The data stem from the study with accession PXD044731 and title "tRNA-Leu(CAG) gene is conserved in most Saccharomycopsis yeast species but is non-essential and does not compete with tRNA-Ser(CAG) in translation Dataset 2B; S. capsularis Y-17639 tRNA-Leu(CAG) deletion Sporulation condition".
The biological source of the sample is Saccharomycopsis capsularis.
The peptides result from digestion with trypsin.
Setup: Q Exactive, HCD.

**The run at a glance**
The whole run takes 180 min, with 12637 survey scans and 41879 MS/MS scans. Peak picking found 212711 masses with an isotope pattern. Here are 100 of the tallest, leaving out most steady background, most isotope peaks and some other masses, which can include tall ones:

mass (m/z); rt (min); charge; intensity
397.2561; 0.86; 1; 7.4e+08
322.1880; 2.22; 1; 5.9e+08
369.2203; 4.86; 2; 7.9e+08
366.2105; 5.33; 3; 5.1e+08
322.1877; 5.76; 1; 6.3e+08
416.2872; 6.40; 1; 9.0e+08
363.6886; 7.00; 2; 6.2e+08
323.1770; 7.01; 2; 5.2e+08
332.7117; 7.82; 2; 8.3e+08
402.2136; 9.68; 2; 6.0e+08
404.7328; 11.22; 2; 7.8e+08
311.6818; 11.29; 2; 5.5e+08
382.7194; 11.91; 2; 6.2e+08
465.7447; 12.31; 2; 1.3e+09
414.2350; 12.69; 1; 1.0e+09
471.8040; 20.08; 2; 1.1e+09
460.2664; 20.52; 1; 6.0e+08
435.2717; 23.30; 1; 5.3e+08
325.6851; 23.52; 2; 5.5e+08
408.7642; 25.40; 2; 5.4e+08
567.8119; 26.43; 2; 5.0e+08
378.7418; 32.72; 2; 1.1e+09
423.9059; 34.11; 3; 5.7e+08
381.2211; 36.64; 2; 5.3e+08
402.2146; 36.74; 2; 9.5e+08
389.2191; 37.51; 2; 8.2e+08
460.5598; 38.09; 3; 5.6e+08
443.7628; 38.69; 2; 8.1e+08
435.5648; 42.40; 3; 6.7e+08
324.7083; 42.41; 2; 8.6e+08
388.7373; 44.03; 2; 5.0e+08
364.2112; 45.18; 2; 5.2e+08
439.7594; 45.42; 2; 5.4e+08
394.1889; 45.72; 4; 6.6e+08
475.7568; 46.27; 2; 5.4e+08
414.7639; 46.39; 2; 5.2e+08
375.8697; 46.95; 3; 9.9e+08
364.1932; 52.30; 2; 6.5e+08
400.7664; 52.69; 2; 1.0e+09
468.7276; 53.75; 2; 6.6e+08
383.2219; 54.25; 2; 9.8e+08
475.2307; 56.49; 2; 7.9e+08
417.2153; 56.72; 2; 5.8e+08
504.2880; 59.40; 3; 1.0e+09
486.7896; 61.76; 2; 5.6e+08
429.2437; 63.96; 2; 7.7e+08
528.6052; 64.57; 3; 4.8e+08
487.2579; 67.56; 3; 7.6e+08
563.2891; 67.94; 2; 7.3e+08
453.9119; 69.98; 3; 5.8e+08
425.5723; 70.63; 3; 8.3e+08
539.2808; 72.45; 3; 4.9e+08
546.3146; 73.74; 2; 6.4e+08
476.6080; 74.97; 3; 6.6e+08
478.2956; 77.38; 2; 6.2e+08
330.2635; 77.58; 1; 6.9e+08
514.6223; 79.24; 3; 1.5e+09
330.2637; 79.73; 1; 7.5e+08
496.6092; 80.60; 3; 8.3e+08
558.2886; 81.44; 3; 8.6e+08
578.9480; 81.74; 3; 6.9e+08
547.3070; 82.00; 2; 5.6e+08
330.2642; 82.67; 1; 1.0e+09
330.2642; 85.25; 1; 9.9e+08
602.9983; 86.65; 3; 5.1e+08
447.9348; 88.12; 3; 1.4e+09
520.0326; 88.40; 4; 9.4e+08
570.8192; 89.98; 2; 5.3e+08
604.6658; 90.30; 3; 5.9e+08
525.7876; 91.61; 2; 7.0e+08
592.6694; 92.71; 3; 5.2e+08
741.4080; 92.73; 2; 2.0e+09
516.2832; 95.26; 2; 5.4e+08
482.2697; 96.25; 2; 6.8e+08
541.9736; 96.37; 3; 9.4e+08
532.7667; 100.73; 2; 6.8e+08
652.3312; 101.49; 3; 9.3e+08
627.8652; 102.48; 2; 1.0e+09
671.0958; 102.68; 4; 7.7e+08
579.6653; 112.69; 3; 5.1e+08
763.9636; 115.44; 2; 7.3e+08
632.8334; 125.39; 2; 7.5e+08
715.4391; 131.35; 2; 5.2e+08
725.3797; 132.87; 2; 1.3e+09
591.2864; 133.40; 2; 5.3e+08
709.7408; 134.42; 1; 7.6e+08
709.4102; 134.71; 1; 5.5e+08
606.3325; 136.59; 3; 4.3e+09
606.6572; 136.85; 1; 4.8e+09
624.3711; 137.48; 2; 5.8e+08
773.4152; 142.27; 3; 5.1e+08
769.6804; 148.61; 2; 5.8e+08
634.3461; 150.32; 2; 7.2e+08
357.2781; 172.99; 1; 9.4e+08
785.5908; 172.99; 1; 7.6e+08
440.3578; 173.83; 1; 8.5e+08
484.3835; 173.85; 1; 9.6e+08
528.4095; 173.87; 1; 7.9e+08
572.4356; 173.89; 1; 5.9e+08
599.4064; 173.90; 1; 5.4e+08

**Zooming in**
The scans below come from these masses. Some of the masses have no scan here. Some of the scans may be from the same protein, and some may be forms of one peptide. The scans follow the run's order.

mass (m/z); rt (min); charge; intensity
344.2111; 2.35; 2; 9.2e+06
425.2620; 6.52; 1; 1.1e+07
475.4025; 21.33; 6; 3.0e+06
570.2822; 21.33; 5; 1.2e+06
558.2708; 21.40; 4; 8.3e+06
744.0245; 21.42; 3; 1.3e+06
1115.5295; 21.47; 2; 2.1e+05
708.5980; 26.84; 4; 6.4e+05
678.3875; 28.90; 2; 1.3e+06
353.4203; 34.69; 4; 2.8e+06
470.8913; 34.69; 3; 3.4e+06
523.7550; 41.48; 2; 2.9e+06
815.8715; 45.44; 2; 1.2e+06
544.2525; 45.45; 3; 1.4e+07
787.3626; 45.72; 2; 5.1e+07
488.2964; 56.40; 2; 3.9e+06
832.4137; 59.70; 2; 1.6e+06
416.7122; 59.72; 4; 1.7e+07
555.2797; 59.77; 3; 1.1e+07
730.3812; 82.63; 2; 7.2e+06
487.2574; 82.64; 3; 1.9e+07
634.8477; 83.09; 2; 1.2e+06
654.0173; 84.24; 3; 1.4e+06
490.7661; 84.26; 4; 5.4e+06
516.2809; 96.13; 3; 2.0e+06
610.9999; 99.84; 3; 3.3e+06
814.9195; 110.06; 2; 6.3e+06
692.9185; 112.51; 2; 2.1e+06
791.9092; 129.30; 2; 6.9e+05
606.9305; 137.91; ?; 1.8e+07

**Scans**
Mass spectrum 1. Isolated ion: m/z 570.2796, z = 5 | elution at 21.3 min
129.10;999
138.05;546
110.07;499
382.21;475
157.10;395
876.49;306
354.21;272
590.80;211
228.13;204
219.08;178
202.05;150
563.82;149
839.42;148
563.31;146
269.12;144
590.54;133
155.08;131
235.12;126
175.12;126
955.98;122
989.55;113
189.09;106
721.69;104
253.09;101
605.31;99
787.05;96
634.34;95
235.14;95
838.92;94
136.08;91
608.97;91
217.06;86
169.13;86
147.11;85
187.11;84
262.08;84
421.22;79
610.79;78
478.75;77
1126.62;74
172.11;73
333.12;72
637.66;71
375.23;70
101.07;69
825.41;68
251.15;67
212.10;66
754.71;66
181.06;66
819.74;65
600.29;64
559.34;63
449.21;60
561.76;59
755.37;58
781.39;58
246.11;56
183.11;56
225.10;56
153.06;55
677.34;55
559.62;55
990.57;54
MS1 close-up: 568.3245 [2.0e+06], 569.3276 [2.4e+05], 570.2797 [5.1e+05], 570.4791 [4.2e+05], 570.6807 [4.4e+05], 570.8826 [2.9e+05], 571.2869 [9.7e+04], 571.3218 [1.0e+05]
Best match: GVAM(ox)NPVDHPHGGGNHQHIGK(cam)ASTISR
Certainty: 70%
Peak annotations: 129.10 -> a2, 110.07 -> immonium H, 157.10 -> b2, 876.49 -> y8, 228.13 -> b3, 219.08 -> int(AM(ox)), 563.82 -> y10 2+, 839.42 -> y16 2+ M+1, 563.31 -> y5, 235.12 -> int(HP), 175.12 -> y1, 955.98 -> y18 2+, 989.55 -> y9, 189.09 -> int(ST), 721.69 -> y20 3+, 253.09 -> int(DH), 605.31 -> y17 3+, 787.05 -> y22 3+, 634.34 -> y6, 838.92 -> y16 2+, 262.08 -> int(M(ox)N), 1126.62 -> y10, 333.12 -> int(AM(ox)N), 637.66 -> y18 3+, 375.23 -> y3, 101.07 -> immonium Q, 251.15 -> int(HI), 212.10 -> int(NP), 754.71 -> y21 3+, 449.21 -> int(PVDH), 225.10 -> int(DH-CO), 559.62 -> y16 3+

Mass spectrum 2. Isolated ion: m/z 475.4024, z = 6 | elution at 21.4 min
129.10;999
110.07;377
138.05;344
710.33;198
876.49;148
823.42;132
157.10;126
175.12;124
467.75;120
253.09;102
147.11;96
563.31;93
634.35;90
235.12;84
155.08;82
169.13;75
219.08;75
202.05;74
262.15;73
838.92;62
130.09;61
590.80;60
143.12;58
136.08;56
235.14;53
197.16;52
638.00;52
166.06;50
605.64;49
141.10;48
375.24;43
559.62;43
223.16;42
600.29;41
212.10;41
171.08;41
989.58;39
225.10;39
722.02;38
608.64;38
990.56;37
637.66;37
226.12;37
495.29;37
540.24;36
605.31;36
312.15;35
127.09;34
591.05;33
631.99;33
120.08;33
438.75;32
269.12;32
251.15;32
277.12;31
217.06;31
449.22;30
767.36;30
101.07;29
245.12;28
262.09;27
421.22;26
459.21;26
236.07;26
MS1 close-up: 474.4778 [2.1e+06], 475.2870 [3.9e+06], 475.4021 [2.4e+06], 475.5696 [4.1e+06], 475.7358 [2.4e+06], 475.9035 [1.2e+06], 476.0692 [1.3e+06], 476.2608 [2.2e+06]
Best match: GVAM(ox)NPVDHPHGGGNHQHIGK(cam)ASTISR
Certainty: 35%
Peak annotations: 129.10 -> a2, 110.07 -> immonium H, 876.49 -> y8, 157.10 -> b2, 175.12 -> y1, 253.09 -> int(DH), 563.31 -> y5, 634.35 -> y6, 235.12 -> int(HP), 219.08 -> int(AM(ox)), 262.15 -> y2, 838.92 -> y16 2+, 605.64 -> y17 3+ M+1, 375.24 -> y3, 559.62 -> y16 3+, 223.16 -> int(HI-CO), 212.10 -> int(NP), 989.58 -> y9, 225.10 -> int(DH-CO), 637.66 -> y18 3+, 495.29 -> y9 2+, 605.31 -> y17 3+, 312.15 -> int(PVD), 438.75 -> y8 2+, 251.15 -> int(HI), 449.22 -> int(PVDH), 101.07 -> immonium Q, 245.12 -> y2-NH3, 262.09 -> int(M(ox)N)

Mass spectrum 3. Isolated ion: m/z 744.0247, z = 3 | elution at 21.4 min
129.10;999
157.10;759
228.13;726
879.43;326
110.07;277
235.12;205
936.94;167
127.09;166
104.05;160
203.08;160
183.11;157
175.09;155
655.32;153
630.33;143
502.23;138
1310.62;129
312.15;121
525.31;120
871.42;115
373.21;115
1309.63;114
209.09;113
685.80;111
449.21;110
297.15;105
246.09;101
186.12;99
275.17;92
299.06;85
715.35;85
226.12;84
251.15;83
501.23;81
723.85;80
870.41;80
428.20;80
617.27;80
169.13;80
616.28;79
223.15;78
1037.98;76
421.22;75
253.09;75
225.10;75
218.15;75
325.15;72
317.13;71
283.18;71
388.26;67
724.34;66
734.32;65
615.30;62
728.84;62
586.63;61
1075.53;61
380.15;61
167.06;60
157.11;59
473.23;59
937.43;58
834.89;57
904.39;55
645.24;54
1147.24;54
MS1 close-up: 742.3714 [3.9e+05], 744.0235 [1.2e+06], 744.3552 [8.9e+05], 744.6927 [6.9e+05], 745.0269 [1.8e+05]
Best match: GVAMNPVDHPHGGGNHQHIGKA
Certainty: 90%
Peak annotations: 129.10 -> a2, 157.10 -> b2, 228.13 -> b3, 879.43 -> y17 2+, 110.07 -> immonium H, 235.12 -> int(HP), 104.05 -> immonium M, 203.08 -> int(AM), 175.09 -> int(AM-CO), 655.32 -> y13 2+, 1310.62 -> y13 M+1, 312.15 -> int(PVD), 525.31 -> y5, 1309.63 -> y13, 449.21 -> int(PVDH), 246.09 -> int(MN), 186.12 -> int(GK), 275.17 -> y3, 715.35 -> y14-NH3 2+, 251.15 -> int(HI), 501.23 -> b10-NH3 2+, 723.85 -> y14 2+, 870.41 -> y17-H2O 2+, 223.15 -> int(HI-CO), 253.09 -> int(DH), 225.10 -> int(DH-CO), 218.15 -> y2, 317.13 -> int(AMN), 388.26 -> y4, 1075.53 -> y11, 904.39 -> b9-NH3

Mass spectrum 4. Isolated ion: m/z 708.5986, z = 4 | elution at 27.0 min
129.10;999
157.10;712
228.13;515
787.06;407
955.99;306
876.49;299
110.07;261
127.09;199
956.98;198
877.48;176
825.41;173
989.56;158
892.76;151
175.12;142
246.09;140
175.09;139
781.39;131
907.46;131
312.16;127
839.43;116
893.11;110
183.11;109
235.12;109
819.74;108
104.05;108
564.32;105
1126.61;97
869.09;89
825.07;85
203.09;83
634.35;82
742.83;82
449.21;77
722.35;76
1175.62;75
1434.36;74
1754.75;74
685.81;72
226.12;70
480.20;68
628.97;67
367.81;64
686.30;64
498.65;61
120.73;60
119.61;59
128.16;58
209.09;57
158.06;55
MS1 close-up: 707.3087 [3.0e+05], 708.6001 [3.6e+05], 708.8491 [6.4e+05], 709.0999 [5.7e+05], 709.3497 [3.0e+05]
Best match: GVAMNPVDHPHGGGNHQHIGK(cam)ASTISR
Certainty: 40%
Peak annotations: 129.10 -> a2, 157.10 -> b2, 228.13 -> b3, 787.06 -> y22 3+, 955.99 -> y18 2+, 876.49 -> y8, 110.07 -> immonium H, 825.41 -> y23 3+ M+1, 989.56 -> y9, 175.12 -> y1, 246.09 -> int(MN), 175.09 -> int(AM-CO), 907.46 -> y17 2+, 312.16 -> int(PVD), 235.12 -> int(HP), 104.05 -> immonium M, 1126.61 -> y10, 825.07 -> y23 3+, 203.09 -> int(AM), 634.35 -> y6, 449.21 -> int(PVDH)

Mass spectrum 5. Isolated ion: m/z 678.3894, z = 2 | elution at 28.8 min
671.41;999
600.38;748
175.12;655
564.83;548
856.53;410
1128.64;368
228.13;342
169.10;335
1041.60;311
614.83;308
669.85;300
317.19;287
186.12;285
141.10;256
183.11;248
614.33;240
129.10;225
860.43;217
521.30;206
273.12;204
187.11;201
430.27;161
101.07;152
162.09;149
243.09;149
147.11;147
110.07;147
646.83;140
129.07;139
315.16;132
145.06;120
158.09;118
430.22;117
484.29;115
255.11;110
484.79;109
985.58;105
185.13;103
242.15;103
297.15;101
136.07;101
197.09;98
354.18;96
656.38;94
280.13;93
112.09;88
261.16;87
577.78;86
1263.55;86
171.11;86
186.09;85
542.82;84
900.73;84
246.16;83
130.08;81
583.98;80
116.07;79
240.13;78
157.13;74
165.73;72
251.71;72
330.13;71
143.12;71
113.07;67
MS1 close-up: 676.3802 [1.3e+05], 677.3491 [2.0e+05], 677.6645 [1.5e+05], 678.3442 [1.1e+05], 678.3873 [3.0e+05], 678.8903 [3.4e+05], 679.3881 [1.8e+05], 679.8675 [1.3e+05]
Best match: GAVSGQK(cam)AGLIAAR
Certainty: 90%
Peak annotations: 671.41 -> y7, 600.38 -> y6, 175.12 -> y1, 564.83 -> y11 2+, 856.53 -> y8, 1128.64 -> y11, 228.13 -> b3, 169.10 -> int(VS-H2O), 1041.60 -> y10, 317.19 -> y3, 521.30 -> y10 2+, 273.12 -> int(SGQ), 187.11 -> int(VS), 430.27 -> y4, 101.07 -> a2, 129.07 -> b2, 315.16 -> b4, 145.06 -> int(SG), 158.09 -> y1-NH3, 484.29 -> y9-NH3 2+, 255.11 -> int(SGQ-H2O), 185.13 -> int(IA), 242.15 -> int(AGL), 297.15 -> b4-H2O, 354.18 -> b5-H2O, 112.09 -> immonium R-NH3, 171.11 -> int(AV), 186.09 -> int(GQ), 246.16 -> y2, 157.13 -> int(IA-CO), 143.12 -> int(AV-CO)

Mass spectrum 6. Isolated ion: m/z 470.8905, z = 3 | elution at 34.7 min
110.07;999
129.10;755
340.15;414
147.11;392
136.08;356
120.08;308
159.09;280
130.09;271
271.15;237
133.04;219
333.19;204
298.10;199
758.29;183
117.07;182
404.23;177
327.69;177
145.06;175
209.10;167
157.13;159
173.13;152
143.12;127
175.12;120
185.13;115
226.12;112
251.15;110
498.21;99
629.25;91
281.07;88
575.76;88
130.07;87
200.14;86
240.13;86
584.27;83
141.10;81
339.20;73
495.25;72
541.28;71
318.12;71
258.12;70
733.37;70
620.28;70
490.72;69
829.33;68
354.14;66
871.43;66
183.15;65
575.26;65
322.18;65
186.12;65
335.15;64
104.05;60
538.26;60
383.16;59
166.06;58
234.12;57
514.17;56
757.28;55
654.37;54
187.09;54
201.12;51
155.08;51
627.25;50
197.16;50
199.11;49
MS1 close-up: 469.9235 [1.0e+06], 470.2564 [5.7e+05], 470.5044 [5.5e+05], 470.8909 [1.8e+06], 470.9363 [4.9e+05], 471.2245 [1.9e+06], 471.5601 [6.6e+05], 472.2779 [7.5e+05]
Best match: SGVC(cam)HTDLHAWK
Certainty: 99%
Peak annotations: 110.07 -> immonium H, 129.10 -> y1-H2O, 147.11 -> y1, 159.09 -> immonium W, 130.09 -> y1-NH3, 271.15 -> y4 2+, 133.04 -> immonium C(cam), 333.19 -> y2, 117.07 -> a2, 404.23 -> y3, 327.69 -> y5 2+, 145.06 -> b2, 226.12 -> b3-H2O, 498.21 -> int(VC(cam)HT), 575.76 -> y9-NH3 2+, 584.27 -> y9 2+, 495.25 -> y8-H2O 2+, 541.28 -> y4, 354.14 -> int(HTD), 575.26 -> y9-H2O 2+, 322.18 -> int(LHA), 514.17 -> int(C(cam)HTD), 757.28 -> b7, 654.37 -> y5

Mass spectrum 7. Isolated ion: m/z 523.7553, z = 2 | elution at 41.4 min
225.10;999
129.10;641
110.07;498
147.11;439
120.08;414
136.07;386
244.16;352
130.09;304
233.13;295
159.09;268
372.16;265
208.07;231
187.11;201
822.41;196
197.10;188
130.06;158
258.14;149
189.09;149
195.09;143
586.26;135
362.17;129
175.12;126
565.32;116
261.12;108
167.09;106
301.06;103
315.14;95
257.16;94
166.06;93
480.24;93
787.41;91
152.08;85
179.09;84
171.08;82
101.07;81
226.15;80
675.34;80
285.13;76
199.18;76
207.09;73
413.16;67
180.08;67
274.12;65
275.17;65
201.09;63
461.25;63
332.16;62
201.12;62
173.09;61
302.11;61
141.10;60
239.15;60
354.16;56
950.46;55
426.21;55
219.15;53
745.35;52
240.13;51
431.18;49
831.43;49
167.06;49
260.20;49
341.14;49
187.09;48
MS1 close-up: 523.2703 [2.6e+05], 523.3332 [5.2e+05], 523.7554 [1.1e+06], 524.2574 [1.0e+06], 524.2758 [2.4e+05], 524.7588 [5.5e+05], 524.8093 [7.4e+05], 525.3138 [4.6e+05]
Best match: SHFVDWQK
Certainty: 99%
Peak annotations: 225.10 -> b2, 129.10 -> y1-H2O, 110.07 -> immonium H, 147.11 -> y1, 120.08 -> immonium F, 130.09 -> y1-NH3, 159.09 -> immonium W, 372.16 -> b3, 822.41 -> y6, 197.10 -> a2, 258.14 -> y2-NH3, 586.26 -> b5, 362.17 -> int(FVD), 315.14 -> int(WQ), 257.16 -> y2-H2O, 480.24 -> y7 2+, 101.07 -> immonium Q, 675.34 -> y5, 285.13 -> int(HF), 207.09 -> b2-H2O, 274.12 -> int(DW-CO), 275.17 -> y2, 461.25 -> y3, 302.11 -> int(DW), 354.16 -> b3-H2O

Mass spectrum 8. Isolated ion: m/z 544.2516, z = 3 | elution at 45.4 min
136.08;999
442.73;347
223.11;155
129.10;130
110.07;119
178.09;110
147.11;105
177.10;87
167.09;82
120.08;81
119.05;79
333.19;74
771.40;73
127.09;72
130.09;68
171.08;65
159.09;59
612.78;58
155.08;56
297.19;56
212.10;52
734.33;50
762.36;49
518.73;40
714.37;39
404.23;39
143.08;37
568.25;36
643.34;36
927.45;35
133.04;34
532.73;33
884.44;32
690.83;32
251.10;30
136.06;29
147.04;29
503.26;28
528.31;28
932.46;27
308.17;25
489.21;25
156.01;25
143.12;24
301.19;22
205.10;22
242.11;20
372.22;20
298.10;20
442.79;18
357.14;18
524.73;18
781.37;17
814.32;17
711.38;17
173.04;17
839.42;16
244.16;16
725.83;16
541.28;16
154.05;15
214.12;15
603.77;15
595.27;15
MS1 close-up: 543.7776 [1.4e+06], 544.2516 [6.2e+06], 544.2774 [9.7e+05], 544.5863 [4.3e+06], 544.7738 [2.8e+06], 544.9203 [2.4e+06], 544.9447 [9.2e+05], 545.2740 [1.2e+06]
Best match: YSGVC(cam)HTDLH(cam)AWK
Certainty: 35%
Other possibilities: YSGVC(cam)HTD(cam)LHAWK (confidence 15%); YSGVC(cam)H(cam)TDLHAWK (confidence 15%)
Peak annotations (first sequence): 136.08 -> immonium Y, 223.11 -> a2, 129.10 -> y1-H2O, 110.07 -> immonium H, 147.11 -> y1, 333.19 -> y2, 130.09 -> y1-NH3, 159.09 -> immonium W, 612.78 -> y9 2+, 734.33 -> y12 2+, 404.23 -> y3, 927.45 -> y7, 133.04 -> immonium C(cam), 690.83 -> y11 2+, 251.10 -> b2, 308.17 -> int(LH(cam)), 298.10 -> int(C(cam)H), 711.38 -> y5, 725.83 -> y12-NH3 2+, 603.77 -> y9-H2O 2+

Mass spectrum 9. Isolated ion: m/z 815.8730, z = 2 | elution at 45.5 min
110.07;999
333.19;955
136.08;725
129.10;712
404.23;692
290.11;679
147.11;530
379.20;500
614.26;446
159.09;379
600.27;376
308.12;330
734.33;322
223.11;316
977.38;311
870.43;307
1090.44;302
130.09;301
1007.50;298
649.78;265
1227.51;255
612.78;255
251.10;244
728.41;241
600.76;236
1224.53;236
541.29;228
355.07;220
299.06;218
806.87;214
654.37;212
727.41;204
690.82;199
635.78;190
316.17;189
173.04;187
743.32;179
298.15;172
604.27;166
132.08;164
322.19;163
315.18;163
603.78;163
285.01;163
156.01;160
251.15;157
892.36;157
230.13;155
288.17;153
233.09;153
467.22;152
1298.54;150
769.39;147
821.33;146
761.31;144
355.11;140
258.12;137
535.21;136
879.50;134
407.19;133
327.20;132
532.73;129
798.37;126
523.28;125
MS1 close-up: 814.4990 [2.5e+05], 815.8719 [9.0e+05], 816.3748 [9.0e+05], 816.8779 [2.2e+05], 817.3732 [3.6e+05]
Relative to scan 6, the neutral mass is about 220.08 Da heavier. Recurring here: scan 6's y1, y2, y3, y4 and y5. Shifted by that mass: scan 6's b7 to 977.38 (b8 here).
Best match: YSGVC(cam)H(cam)TDLHAWK
Certainty: 90%
Peak annotations: 110.07 -> immonium H, 333.19 -> y2, 136.08 -> immonium Y, 129.10 -> y1-H2O, 404.23 -> y3, 290.11 -> b3-H2O, 147.11 -> y1, 379.20 -> a4, 614.26 -> b10 2+, 159.09 -> immonium W, 308.12 -> b3, 734.33 -> y12 2+, 223.11 -> a2, 977.38 -> b8, 870.43 -> y7, 1090.44 -> b9, 130.09 -> y1-NH3, 649.78 -> b11 2+, 1227.51 -> b10, 612.78 -> y9 2+, 251.10 -> b2, 1224.53 -> y9, 541.29 -> y4, 806.87 -> precursor-H2O 2+, 654.37 -> y5, 690.82 -> y11 2+, 316.17 -> y2-NH3, 604.27 -> y9-NH3 2+, 322.19 -> int(LHA), 315.18 -> y2-H2O, 603.78 -> y9-H2O 2+, 251.15 -> int(LH), 230.13 -> int(AW-CO), 233.09 -> b2-H2O, 467.22 -> int(TDLH), 1298.54 -> b11, 769.39 -> y6, 761.31 -> b6, 355.11 -> int(C(cam)H(cam)), 258.12 -> int(AW), 407.19 -> b4, 523.28 -> y4-H2O

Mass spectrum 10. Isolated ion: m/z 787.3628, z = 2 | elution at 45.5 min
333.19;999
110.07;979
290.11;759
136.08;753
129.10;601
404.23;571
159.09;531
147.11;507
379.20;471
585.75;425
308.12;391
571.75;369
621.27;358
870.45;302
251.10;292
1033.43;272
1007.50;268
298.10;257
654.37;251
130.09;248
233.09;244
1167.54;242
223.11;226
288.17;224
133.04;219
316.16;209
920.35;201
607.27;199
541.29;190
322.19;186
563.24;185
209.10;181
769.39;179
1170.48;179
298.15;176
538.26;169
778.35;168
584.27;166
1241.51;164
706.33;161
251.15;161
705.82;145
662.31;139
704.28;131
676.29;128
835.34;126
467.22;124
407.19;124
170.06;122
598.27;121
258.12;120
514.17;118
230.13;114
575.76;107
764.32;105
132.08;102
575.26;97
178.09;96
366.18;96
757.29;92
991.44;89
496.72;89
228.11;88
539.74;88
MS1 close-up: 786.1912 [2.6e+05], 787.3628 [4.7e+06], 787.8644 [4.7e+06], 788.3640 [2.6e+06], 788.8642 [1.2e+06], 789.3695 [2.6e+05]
Compared with scan 9, this peptide measures about 57.02 Da lighter. The peaks in common include that scan's b4, y1, y2, y3, y4, y5, y6 and y7. Shifted by that mass, divided by the ion's charge: that scan's b6 to 704.28, b8 to 920.35, b9 to 1033.43, b10 to 1170.48, b10 2+ to 585.75.
Best match: YSGVC(cam)HTDLHAWK
Certainty: 99%
Peak annotations: 333.19 -> y2, 110.07 -> immonium H, 290.11 -> b3-H2O, 136.08 -> immonium Y, 129.10 -> y1-H2O, 404.23 -> y3, 159.09 -> immonium W, 147.11 -> y1, 379.20 -> a4, 585.75 -> b10 2+, 308.12 -> b3, 621.27 -> b11 2+, 870.45 -> y7, 251.10 -> b2, 1033.43 -> b9, 1007.50 -> y8, 298.10 -> int(C(cam)H), 654.37 -> y5, 130.09 -> y1-NH3, 233.09 -> b2-H2O, 1167.54 -> y9, 223.11 -> a2, 133.04 -> immonium C(cam), 316.16 -> y2-NH3, 920.35 -> b8, 541.29 -> y4, 322.19 -> int(LHA), 209.10 -> int(HA), 769.39 -> y6, 1170.48 -> b10, 778.35 -> precursor-H2O 2+, 584.27 -> y9 2+, 706.33 -> y12 2+ M+1, 251.15 -> int(LH), 705.82 -> y12 2+, 662.31 -> y11 2+, 704.28 -> b6, 676.29 -> a6, 467.22 -> int(HTDL), 407.19 -> b4, 258.12 -> int(AW), 514.17 -> int(C(cam)HTD), 230.13 -> int(AW-CO), 575.76 -> y9-NH3 2+, 575.26 -> y9-H2O 2+, 366.18 -> int(DLH)

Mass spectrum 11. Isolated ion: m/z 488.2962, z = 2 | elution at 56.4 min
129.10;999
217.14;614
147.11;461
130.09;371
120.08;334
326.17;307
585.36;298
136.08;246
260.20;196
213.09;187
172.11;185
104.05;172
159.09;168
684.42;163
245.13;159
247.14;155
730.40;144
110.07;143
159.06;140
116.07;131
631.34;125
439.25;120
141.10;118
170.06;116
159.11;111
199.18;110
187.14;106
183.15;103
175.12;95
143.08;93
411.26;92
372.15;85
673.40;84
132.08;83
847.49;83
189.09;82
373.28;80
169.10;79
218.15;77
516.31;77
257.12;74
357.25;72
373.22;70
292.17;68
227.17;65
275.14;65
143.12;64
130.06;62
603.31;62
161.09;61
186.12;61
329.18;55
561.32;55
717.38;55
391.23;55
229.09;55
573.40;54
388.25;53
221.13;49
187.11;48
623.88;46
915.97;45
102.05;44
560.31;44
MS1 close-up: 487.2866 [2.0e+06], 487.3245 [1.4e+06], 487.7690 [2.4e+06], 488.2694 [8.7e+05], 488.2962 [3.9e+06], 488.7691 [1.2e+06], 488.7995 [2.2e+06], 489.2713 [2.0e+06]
Best match: KYVPDLLK
Certainty: 99%
Peak annotations: 129.10 -> y1-H2O, 147.11 -> y1, 130.09 -> y1-NH3, 326.17 -> int(PDL), 585.36 -> y5, 136.08 -> immonium Y, 260.20 -> y2, 684.42 -> y6, 439.25 -> int(PDLL), 847.49 -> y7, 373.28 -> y3, 373.22 -> b3-H2O, 292.17 -> b2, 275.14 -> b2-NH3, 603.31 -> b5, 391.23 -> b3

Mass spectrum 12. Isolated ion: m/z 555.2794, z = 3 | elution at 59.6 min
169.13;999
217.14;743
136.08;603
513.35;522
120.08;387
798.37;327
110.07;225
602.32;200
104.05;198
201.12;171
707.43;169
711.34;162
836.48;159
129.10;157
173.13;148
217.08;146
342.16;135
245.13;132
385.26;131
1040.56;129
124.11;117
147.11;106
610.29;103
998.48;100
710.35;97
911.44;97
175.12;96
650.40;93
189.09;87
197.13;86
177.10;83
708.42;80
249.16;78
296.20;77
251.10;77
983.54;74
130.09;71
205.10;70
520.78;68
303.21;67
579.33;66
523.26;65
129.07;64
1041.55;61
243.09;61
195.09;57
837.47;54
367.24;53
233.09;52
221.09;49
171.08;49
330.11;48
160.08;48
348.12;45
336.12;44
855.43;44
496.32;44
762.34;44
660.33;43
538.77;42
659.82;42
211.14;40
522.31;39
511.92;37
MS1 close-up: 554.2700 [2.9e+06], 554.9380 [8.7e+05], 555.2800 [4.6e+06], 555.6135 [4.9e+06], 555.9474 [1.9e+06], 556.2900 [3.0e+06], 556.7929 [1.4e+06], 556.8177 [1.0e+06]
Best match: IMTDYGFEGHPLRK
Certainty: 99%
Peak annotations: 217.14 -> a2, 136.08 -> immonium Y, 513.35 -> y4, 120.08 -> immonium F, 110.07 -> immonium H, 602.32 -> y10 2+, 104.05 -> immonium M, 707.43 -> y6, 836.48 -> y7, 129.10 -> y1-H2O, 217.08 -> int(TD), 245.13 -> b2, 1040.56 -> y9, 147.11 -> y1, 710.35 -> y12 2+, 650.40 -> y5, 189.09 -> int(TD-CO), 177.10 -> int(GF-CO), 983.54 -> y8, 130.09 -> y1-NH3, 205.10 -> int(GF), 520.78 -> y9 2+, 303.21 -> y2, 195.09 -> int(GH), 367.24 -> int(PLR), 233.09 -> int(MT), 221.09 -> int(YG), 330.11 -> int(MTD-H2O), 348.12 -> int(MTD), 336.12 -> int(DYG), 496.32 -> y4-NH3, 659.82 -> y11 2+, 211.14 -> int(PL)

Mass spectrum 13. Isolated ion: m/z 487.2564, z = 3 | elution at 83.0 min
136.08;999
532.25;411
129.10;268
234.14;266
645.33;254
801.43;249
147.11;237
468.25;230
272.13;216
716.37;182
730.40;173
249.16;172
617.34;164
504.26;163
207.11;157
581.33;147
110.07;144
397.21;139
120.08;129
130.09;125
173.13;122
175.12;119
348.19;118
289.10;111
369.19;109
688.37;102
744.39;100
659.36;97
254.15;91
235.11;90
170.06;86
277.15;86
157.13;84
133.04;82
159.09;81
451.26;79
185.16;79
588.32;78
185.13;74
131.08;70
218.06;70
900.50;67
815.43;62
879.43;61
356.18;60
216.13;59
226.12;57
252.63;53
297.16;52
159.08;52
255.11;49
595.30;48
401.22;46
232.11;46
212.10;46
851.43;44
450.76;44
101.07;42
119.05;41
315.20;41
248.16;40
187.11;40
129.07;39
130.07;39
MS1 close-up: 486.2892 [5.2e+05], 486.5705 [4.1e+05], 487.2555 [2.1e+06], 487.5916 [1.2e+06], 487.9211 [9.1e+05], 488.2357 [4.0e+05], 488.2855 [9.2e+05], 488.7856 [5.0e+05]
Best match: RDPYLAYIAYSK
Certainty: 99%
Peak annotations: 136.08 -> immonium Y, 532.25 -> b4, 129.10 -> y1-H2O, 234.14 -> y2, 645.33 -> b5, 147.11 -> y1, 468.25 -> y4, 272.13 -> b2, 716.37 -> b6, 249.16 -> int(YL-CO), 617.34 -> a5, 504.26 -> a4, 207.11 -> int(AY-CO), 581.33 -> y5, 397.21 -> y3, 130.09 -> y1-NH3, 348.19 -> int(YLA), 369.19 -> b3, 688.37 -> a6, 744.39 -> y6, 235.11 -> int(AY), 277.15 -> int(YL), 157.13 -> int(LA-CO), 185.13 -> int(LA), 815.43 -> y7, 879.43 -> b7, 216.13 -> y2-H2O, 255.11 -> b2-NH3, 851.43 -> a7

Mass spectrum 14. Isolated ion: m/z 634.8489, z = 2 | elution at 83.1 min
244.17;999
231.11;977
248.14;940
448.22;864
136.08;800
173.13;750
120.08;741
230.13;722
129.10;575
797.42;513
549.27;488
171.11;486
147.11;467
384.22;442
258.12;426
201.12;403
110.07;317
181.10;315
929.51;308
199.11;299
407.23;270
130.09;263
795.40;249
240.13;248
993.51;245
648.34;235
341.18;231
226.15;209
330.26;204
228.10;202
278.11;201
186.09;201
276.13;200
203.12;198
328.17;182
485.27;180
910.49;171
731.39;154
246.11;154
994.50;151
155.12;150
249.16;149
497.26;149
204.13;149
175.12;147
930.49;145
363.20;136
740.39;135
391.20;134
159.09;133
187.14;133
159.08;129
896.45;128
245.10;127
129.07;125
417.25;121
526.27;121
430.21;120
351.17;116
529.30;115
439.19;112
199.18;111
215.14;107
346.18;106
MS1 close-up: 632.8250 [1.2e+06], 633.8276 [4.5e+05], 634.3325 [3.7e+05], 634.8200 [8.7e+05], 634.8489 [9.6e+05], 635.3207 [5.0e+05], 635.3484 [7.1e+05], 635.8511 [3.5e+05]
Best match: LSGTLGGYIYPK
Certainty: 99%
Peak annotations: 244.17 -> y2, 136.08 -> immonium Y, 173.13 -> a2, 129.10 -> y1-H2O, 797.42 -> y7, 147.11 -> y1, 201.12 -> b2, 407.23 -> y3, 130.09 -> y1-NH3, 240.13 -> b3-H2O, 341.18 -> b4-H2O, 226.15 -> y2-H2O, 228.10 -> int(SGT-H2O), 278.11 -> int(GGY), 910.49 -> y8, 246.11 -> int(SGT), 740.39 -> y6, 391.20 -> int(LGGY), 529.30 -> b6

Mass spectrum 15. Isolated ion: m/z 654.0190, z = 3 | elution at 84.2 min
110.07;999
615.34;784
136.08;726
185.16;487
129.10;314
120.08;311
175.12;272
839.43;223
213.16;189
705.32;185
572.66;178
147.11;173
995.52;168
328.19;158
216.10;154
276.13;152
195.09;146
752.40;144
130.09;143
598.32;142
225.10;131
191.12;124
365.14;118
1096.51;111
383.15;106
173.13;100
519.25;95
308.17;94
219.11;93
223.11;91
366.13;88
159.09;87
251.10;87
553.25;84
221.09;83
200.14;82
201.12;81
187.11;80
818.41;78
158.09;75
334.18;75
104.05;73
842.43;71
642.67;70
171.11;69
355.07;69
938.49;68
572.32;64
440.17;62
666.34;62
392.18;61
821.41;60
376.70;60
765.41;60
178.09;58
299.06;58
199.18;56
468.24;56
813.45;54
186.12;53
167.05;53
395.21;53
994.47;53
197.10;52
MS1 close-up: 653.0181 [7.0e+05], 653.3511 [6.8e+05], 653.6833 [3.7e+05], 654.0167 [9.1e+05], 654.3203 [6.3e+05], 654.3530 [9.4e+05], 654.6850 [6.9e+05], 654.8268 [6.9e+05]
Best match: MNHGLLVSLGVSHPTLER
Certainty: 99%
Peak annotations: 110.07 -> immonium H, 615.34 -> y5, 175.12 -> y1, 839.43 -> y7, 995.52 -> y9, 752.40 -> y6, 598.32 -> y11 2+, 365.14 -> b3-H2O, 383.15 -> b3, 308.17 -> y5 2+, 553.25 -> b5, 158.09 -> y1-NH3, 104.05 -> immonium M, 572.32 -> y16 3+, 440.17 -> b4, 666.34 -> b6, 376.70 -> y6 2+, 765.41 -> b7

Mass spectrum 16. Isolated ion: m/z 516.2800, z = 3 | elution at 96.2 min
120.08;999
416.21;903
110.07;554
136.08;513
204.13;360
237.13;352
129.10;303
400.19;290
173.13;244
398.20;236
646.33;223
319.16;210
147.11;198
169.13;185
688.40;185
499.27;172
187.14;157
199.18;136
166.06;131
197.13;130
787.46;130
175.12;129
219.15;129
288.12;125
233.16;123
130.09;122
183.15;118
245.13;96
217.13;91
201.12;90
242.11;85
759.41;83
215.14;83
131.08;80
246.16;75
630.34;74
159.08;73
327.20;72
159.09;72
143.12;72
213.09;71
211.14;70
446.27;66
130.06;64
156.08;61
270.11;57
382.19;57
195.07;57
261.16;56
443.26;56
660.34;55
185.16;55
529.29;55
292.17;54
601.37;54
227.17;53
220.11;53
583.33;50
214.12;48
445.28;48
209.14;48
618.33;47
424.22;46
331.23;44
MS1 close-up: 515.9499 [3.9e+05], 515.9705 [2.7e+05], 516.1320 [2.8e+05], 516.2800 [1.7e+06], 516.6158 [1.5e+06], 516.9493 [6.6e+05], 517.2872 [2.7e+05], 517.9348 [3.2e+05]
Best match: VHYVFLSATIPN(deam)GK
Certainty: 99%
Peak annotations: 120.08 -> immonium F, 416.21 -> y4, 110.07 -> immonium H, 136.08 -> immonium Y, 204.13 -> y2, 237.13 -> b2, 129.10 -> y1-H2O, 400.19 -> b3, 173.13 -> int(LS-CO), 398.20 -> y4-H2O, 646.33 -> b5, 319.16 -> y3, 147.11 -> y1, 499.27 -> b4, 187.14 -> int(TI-CO), 197.13 -> int(TI-H2O), 233.16 -> int(FL-CO), 130.09 -> y1-NH3, 183.15 -> int(IP-CO), 201.12 -> int(LS), 759.41 -> b6, 215.14 -> int(TI), 131.08 -> int(SA-CO), 630.34 -> y6, 159.08 -> int(SA), 213.09 -> int(PN(deam)), 211.14 -> int(IP), 270.11 -> int(PN(deam)G), 382.19 -> b3-H2O, 261.16 -> int(FL), 529.29 -> y5, 209.14 -> a2, 618.33 -> a5

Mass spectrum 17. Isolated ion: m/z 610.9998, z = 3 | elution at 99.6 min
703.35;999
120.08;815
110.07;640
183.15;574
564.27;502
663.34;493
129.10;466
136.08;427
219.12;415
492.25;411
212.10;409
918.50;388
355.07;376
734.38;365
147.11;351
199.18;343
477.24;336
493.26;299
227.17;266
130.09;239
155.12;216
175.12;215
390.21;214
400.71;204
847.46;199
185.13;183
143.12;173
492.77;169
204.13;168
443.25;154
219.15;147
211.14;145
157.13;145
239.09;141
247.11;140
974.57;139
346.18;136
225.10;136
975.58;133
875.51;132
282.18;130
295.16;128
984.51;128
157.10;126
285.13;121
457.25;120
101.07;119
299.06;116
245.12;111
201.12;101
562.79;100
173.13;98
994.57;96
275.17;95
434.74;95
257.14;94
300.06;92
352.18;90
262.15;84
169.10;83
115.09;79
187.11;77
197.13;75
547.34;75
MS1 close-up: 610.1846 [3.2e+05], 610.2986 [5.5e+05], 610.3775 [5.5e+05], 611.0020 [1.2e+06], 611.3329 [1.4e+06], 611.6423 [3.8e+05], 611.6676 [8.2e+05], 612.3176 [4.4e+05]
Best match: HSGPLPNPIALAVSSGASR
Certainty: 99%
Peak annotations: 703.35 -> b7, 110.07 -> immonium H, 564.27 -> y6, 663.34 -> y7, 492.25 -> b5, 918.50 -> y10, 734.38 -> y8, 477.24 -> y5, 175.12 -> y1, 390.21 -> y4, 400.71 -> b8 2+, 847.46 -> y9, 492.77 -> b10 2+, 225.10 -> b2, 282.18 -> int(PIA), 295.16 -> b6 2+, 457.25 -> b9 2+, 245.12 -> y2-NH3, 352.18 -> b7 2+, 262.15 -> y2

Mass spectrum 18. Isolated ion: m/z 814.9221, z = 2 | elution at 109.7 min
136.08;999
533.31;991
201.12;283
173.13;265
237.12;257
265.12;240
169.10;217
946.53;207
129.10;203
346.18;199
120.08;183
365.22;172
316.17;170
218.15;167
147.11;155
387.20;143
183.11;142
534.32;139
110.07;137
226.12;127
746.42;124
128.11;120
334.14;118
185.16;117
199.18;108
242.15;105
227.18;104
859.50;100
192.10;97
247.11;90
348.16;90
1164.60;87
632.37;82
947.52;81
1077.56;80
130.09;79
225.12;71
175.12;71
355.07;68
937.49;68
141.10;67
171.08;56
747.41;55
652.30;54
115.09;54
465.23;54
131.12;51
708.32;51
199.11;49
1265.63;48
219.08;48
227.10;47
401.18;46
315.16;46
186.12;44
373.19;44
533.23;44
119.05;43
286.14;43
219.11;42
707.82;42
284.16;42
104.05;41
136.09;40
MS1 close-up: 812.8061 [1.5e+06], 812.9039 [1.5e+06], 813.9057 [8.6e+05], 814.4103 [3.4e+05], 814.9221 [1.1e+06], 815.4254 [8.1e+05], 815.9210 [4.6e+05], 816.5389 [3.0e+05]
Best match: VTYTSMSINVPAFAK
Certainty: 99%
Peak annotations: 136.08 -> immonium Y, 533.31 -> y5, 201.12 -> b2, 173.13 -> a2, 237.12 -> int(TY-CO), 265.12 -> int(TY), 169.10 -> int(PA), 946.53 -> y9, 129.10 -> y1-H2O, 346.18 -> b3-H2O, 120.08 -> immonium F, 365.22 -> y3, 316.17 -> int(PAF), 218.15 -> y2, 147.11 -> y1, 387.20 -> int(PAFA), 183.11 -> b2-H2O, 746.42 -> y7, 859.50 -> y8, 247.11 -> int(TY-H2O), 1164.60 -> y11, 632.37 -> y6, 1077.56 -> y10, 130.09 -> y1-NH3, 141.10 -> int(PA-CO), 465.23 -> b4, 219.08 -> int(SM), 315.16 -> int(SIN), 219.11 -> int(AF), 104.05 -> immonium M

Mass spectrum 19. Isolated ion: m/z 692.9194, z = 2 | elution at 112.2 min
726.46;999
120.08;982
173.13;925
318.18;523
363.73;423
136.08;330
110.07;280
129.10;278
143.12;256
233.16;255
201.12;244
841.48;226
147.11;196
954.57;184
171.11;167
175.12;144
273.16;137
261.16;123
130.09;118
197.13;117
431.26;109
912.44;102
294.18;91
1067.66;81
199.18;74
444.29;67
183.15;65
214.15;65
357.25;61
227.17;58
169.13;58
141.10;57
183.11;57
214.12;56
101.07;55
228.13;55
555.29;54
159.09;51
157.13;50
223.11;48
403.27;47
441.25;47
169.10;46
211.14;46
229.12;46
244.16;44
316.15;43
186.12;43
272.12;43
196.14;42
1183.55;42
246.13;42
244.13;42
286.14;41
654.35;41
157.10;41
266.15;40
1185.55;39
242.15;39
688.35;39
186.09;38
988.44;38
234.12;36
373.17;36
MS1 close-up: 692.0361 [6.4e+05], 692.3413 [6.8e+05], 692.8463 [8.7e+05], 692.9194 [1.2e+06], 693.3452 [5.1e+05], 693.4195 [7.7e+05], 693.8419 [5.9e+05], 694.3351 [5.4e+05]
Best match: GIFIIDPK(cam)GVLR
Certainty: 70%
Peak annotations: 726.46 -> y6, 120.08 -> immonium F, 318.18 -> b3, 363.73 -> y6 2+, 129.10 -> int(GV-CO), 143.12 -> a2, 233.16 -> int(IF-CO), 201.12 -> int(ID-CO), 841.48 -> y7, 954.57 -> y8, 171.11 -> b2, 175.12 -> y1, 261.16 -> int(IF), 431.26 -> b4, 199.18 -> int(II-CO), 444.29 -> y4, 227.17 -> int(II), 403.27 -> a4, 229.12 -> int(ID), 157.10 -> int(GV)

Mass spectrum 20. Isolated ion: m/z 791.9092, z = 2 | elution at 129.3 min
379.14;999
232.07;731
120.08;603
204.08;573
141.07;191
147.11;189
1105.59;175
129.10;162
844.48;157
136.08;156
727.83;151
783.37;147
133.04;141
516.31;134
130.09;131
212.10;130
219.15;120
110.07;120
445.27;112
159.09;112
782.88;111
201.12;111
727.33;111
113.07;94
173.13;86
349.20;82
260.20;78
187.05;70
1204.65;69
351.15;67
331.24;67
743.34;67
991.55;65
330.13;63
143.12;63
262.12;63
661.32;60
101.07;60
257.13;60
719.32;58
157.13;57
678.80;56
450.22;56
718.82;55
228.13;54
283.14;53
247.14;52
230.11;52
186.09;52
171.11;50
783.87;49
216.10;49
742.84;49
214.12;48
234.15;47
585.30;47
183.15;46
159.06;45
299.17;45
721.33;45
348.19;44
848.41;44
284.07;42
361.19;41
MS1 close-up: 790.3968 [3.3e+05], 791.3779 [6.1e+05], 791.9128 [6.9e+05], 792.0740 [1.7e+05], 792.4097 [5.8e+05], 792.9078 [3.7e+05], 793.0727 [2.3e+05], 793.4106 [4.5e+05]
Best match: C(cam)AFVNFTNIANAIK
Certainty: 99%
Peak annotations: 379.14 -> b3, 232.07 -> b2, 120.08 -> immonium F, 204.08 -> a2, 147.11 -> y1, 1105.59 -> y10, 129.10 -> y1-H2O, 844.48 -> y8, 133.04 -> a1, 516.31 -> y5, 130.09 -> y1-NH3, 219.15 -> int(FV-CO), 445.27 -> y4, 260.20 -> y2, 1204.65 -> y11, 351.15 -> a3, 331.24 -> y3, 991.55 -> y9, 262.12 -> int(NF), 257.13 -> int(ANA), 228.13 -> int(NI), 247.14 -> int(FV), 186.09 -> int(AN), 216.10 -> int(TN), 214.12 -> int(VN), 299.17 -> int(NIA), 361.19 -> int(FVN)

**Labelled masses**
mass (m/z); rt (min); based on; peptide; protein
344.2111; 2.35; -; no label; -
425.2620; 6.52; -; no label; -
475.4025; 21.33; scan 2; GVAM(ox)NPVDHPHGGGNHQHIGK(cam)ASTISR (only a guess); Ribosomal 60S subunit protein L2B (A0AAV5QVW7), if the peptide is right
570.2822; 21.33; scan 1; GVAM(ox)NPVDHPHGGGNHQHIGK(cam)ASTISR (uncertain); Ribosomal 60S subunit protein L2B (A0AAV5QVW7), if the peptide is right
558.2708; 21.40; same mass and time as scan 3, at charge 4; GVAMNPVDHPHGGGNHQHIGKA; Ribosomal 60S subunit protein L2B (A0AAV5QVW7)
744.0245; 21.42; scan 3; GVAMNPVDHPHGGGNHQHIGKA; Ribosomal 60S subunit protein L2B (A0AAV5QVW7)
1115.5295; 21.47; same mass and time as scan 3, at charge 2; GVAMNPVDHPHGGGNHQHIGKA; Ribosomal 60S subunit protein L2B (A0AAV5QVW7)
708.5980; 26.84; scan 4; GVAMNPVDHPHGGGNHQHIGK(cam)ASTISR (only a guess); Ribosomal 60S subunit protein L2B (A0AAV5QVW7), if the peptide is right
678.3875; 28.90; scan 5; GAVSGQK(cam)AGLIAAR; Ribosomal 60S subunit protein L2B (A0AAV5QVW7)
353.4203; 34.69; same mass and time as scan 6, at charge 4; SGVC(cam)HTDLHAWK; alcohol dehydrogenase (A0AAV5QNU6)
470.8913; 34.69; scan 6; SGVC(cam)HTDLHAWK; alcohol dehydrogenase (A0AAV5QNU6)
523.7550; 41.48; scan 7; SHFVDWQK; DNA replication licensing factor MCM6 (A0AAV5QNJ9)
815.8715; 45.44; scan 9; YSGVC(cam)H(cam)TDLHAWK; alcohol dehydrogenase (A0AAV5QNU6)
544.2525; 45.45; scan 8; YSGVC(cam)HTDLH(cam)AWK (only a guess); alcohol dehydrogenase (A0AAV5QNU6), if the peptide is right
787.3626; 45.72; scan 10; YSGVC(cam)HTDLHAWK; alcohol dehydrogenase (A0AAV5QNU6)
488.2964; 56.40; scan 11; KYVPDLLK; DNA replication licensing factor MCM6 (A0AAV5QNJ9)
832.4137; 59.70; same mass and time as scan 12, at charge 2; IMTDYGFEGHPLRK; NADH:ubiquinone oxidoreductase 30kDa subunit domain-containing protein (A0AAV5QKX6)
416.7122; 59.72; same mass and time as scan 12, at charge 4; IMTDYGFEGHPLRK; NADH:ubiquinone oxidoreductase 30kDa subunit domain-containing protein (A0AAV5QKX6)
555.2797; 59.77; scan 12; IMTDYGFEGHPLRK; NADH:ubiquinone oxidoreductase 30kDa subunit domain-containing protein (A0AAV5QKX6)
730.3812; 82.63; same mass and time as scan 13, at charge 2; RDPYLAYIAYSK; Clathrin heavy chain (A0AAV5QLW8)
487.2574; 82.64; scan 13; RDPYLAYIAYSK; Clathrin heavy chain (A0AAV5QLW8)
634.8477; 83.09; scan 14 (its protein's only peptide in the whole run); LSGTLGGYIYPK; Ssy5 protein (A0AAV5QSA9) (rests on one peptide)
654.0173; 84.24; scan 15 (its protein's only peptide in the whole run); MNHGLLVSLGVSHPTLER; Mevalonate kinase (A0AAV5QGD8) (rests on one peptide)
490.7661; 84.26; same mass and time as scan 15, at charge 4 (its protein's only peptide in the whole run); MNHGLLVSLGVSHPTLER; Mevalonate kinase (A0AAV5QGD8) (rests on one peptide)
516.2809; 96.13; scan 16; VHYVFLSATIPN(deam)GK; ATP-dependent RNA helicase (A0AAV5QM09)
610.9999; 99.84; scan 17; HSGPLPNPIALAVSSGASR; Mrn1 protein (A0AAV5QTA2)
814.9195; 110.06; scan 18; VTYTSMSINVPAFAK; Erp2 protein (A0AAV5QQZ2)
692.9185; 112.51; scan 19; GIFIIDPK(cam)GVLR (uncertain); thioredoxin-dependent peroxiredoxin (A0AAV5QU28), if the peptide is right
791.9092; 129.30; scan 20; C(cam)AFVNFTNIANAIK; Mrn1 protein (A0AAV5QTA2)
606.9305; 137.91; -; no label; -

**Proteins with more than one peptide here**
- Scans 3 and 5: 2 peptides of Ribosomal 60S subunit protein L2B (DASC09_063810, A0AAV5QVW7, Saccharomycopsis crataegensis). These scans cover residues 201-222 and 228-241 of its 254 residues. Scans 1, 2 and 4 may belong here too.
- Scans 6, 9 and 10: 2 peptides of alcohol dehydrogenase (DASC09_031580, A0AAV5QNU6, Saccharomycopsis crataegensis). These scans cover residues 65-77 of its 374 residues. Scan 8 may belong here too.
- Scans 7 and 11: 2 peptides of DNA replication licensing factor MCM6 (DASC09_033540, A0AAV5QNJ9, Saccharomycopsis crataegensis). These scans cover residues 167-174 and 298-305 of its 949 residues.
- Scans 17 and 20: 2 peptides of Mrn1 protein (DASC09_054870, A0AAV5QTA2, Saccharomycopsis crataegensis). These scans cover residues 496-514 and 555-568 of its 676 residues.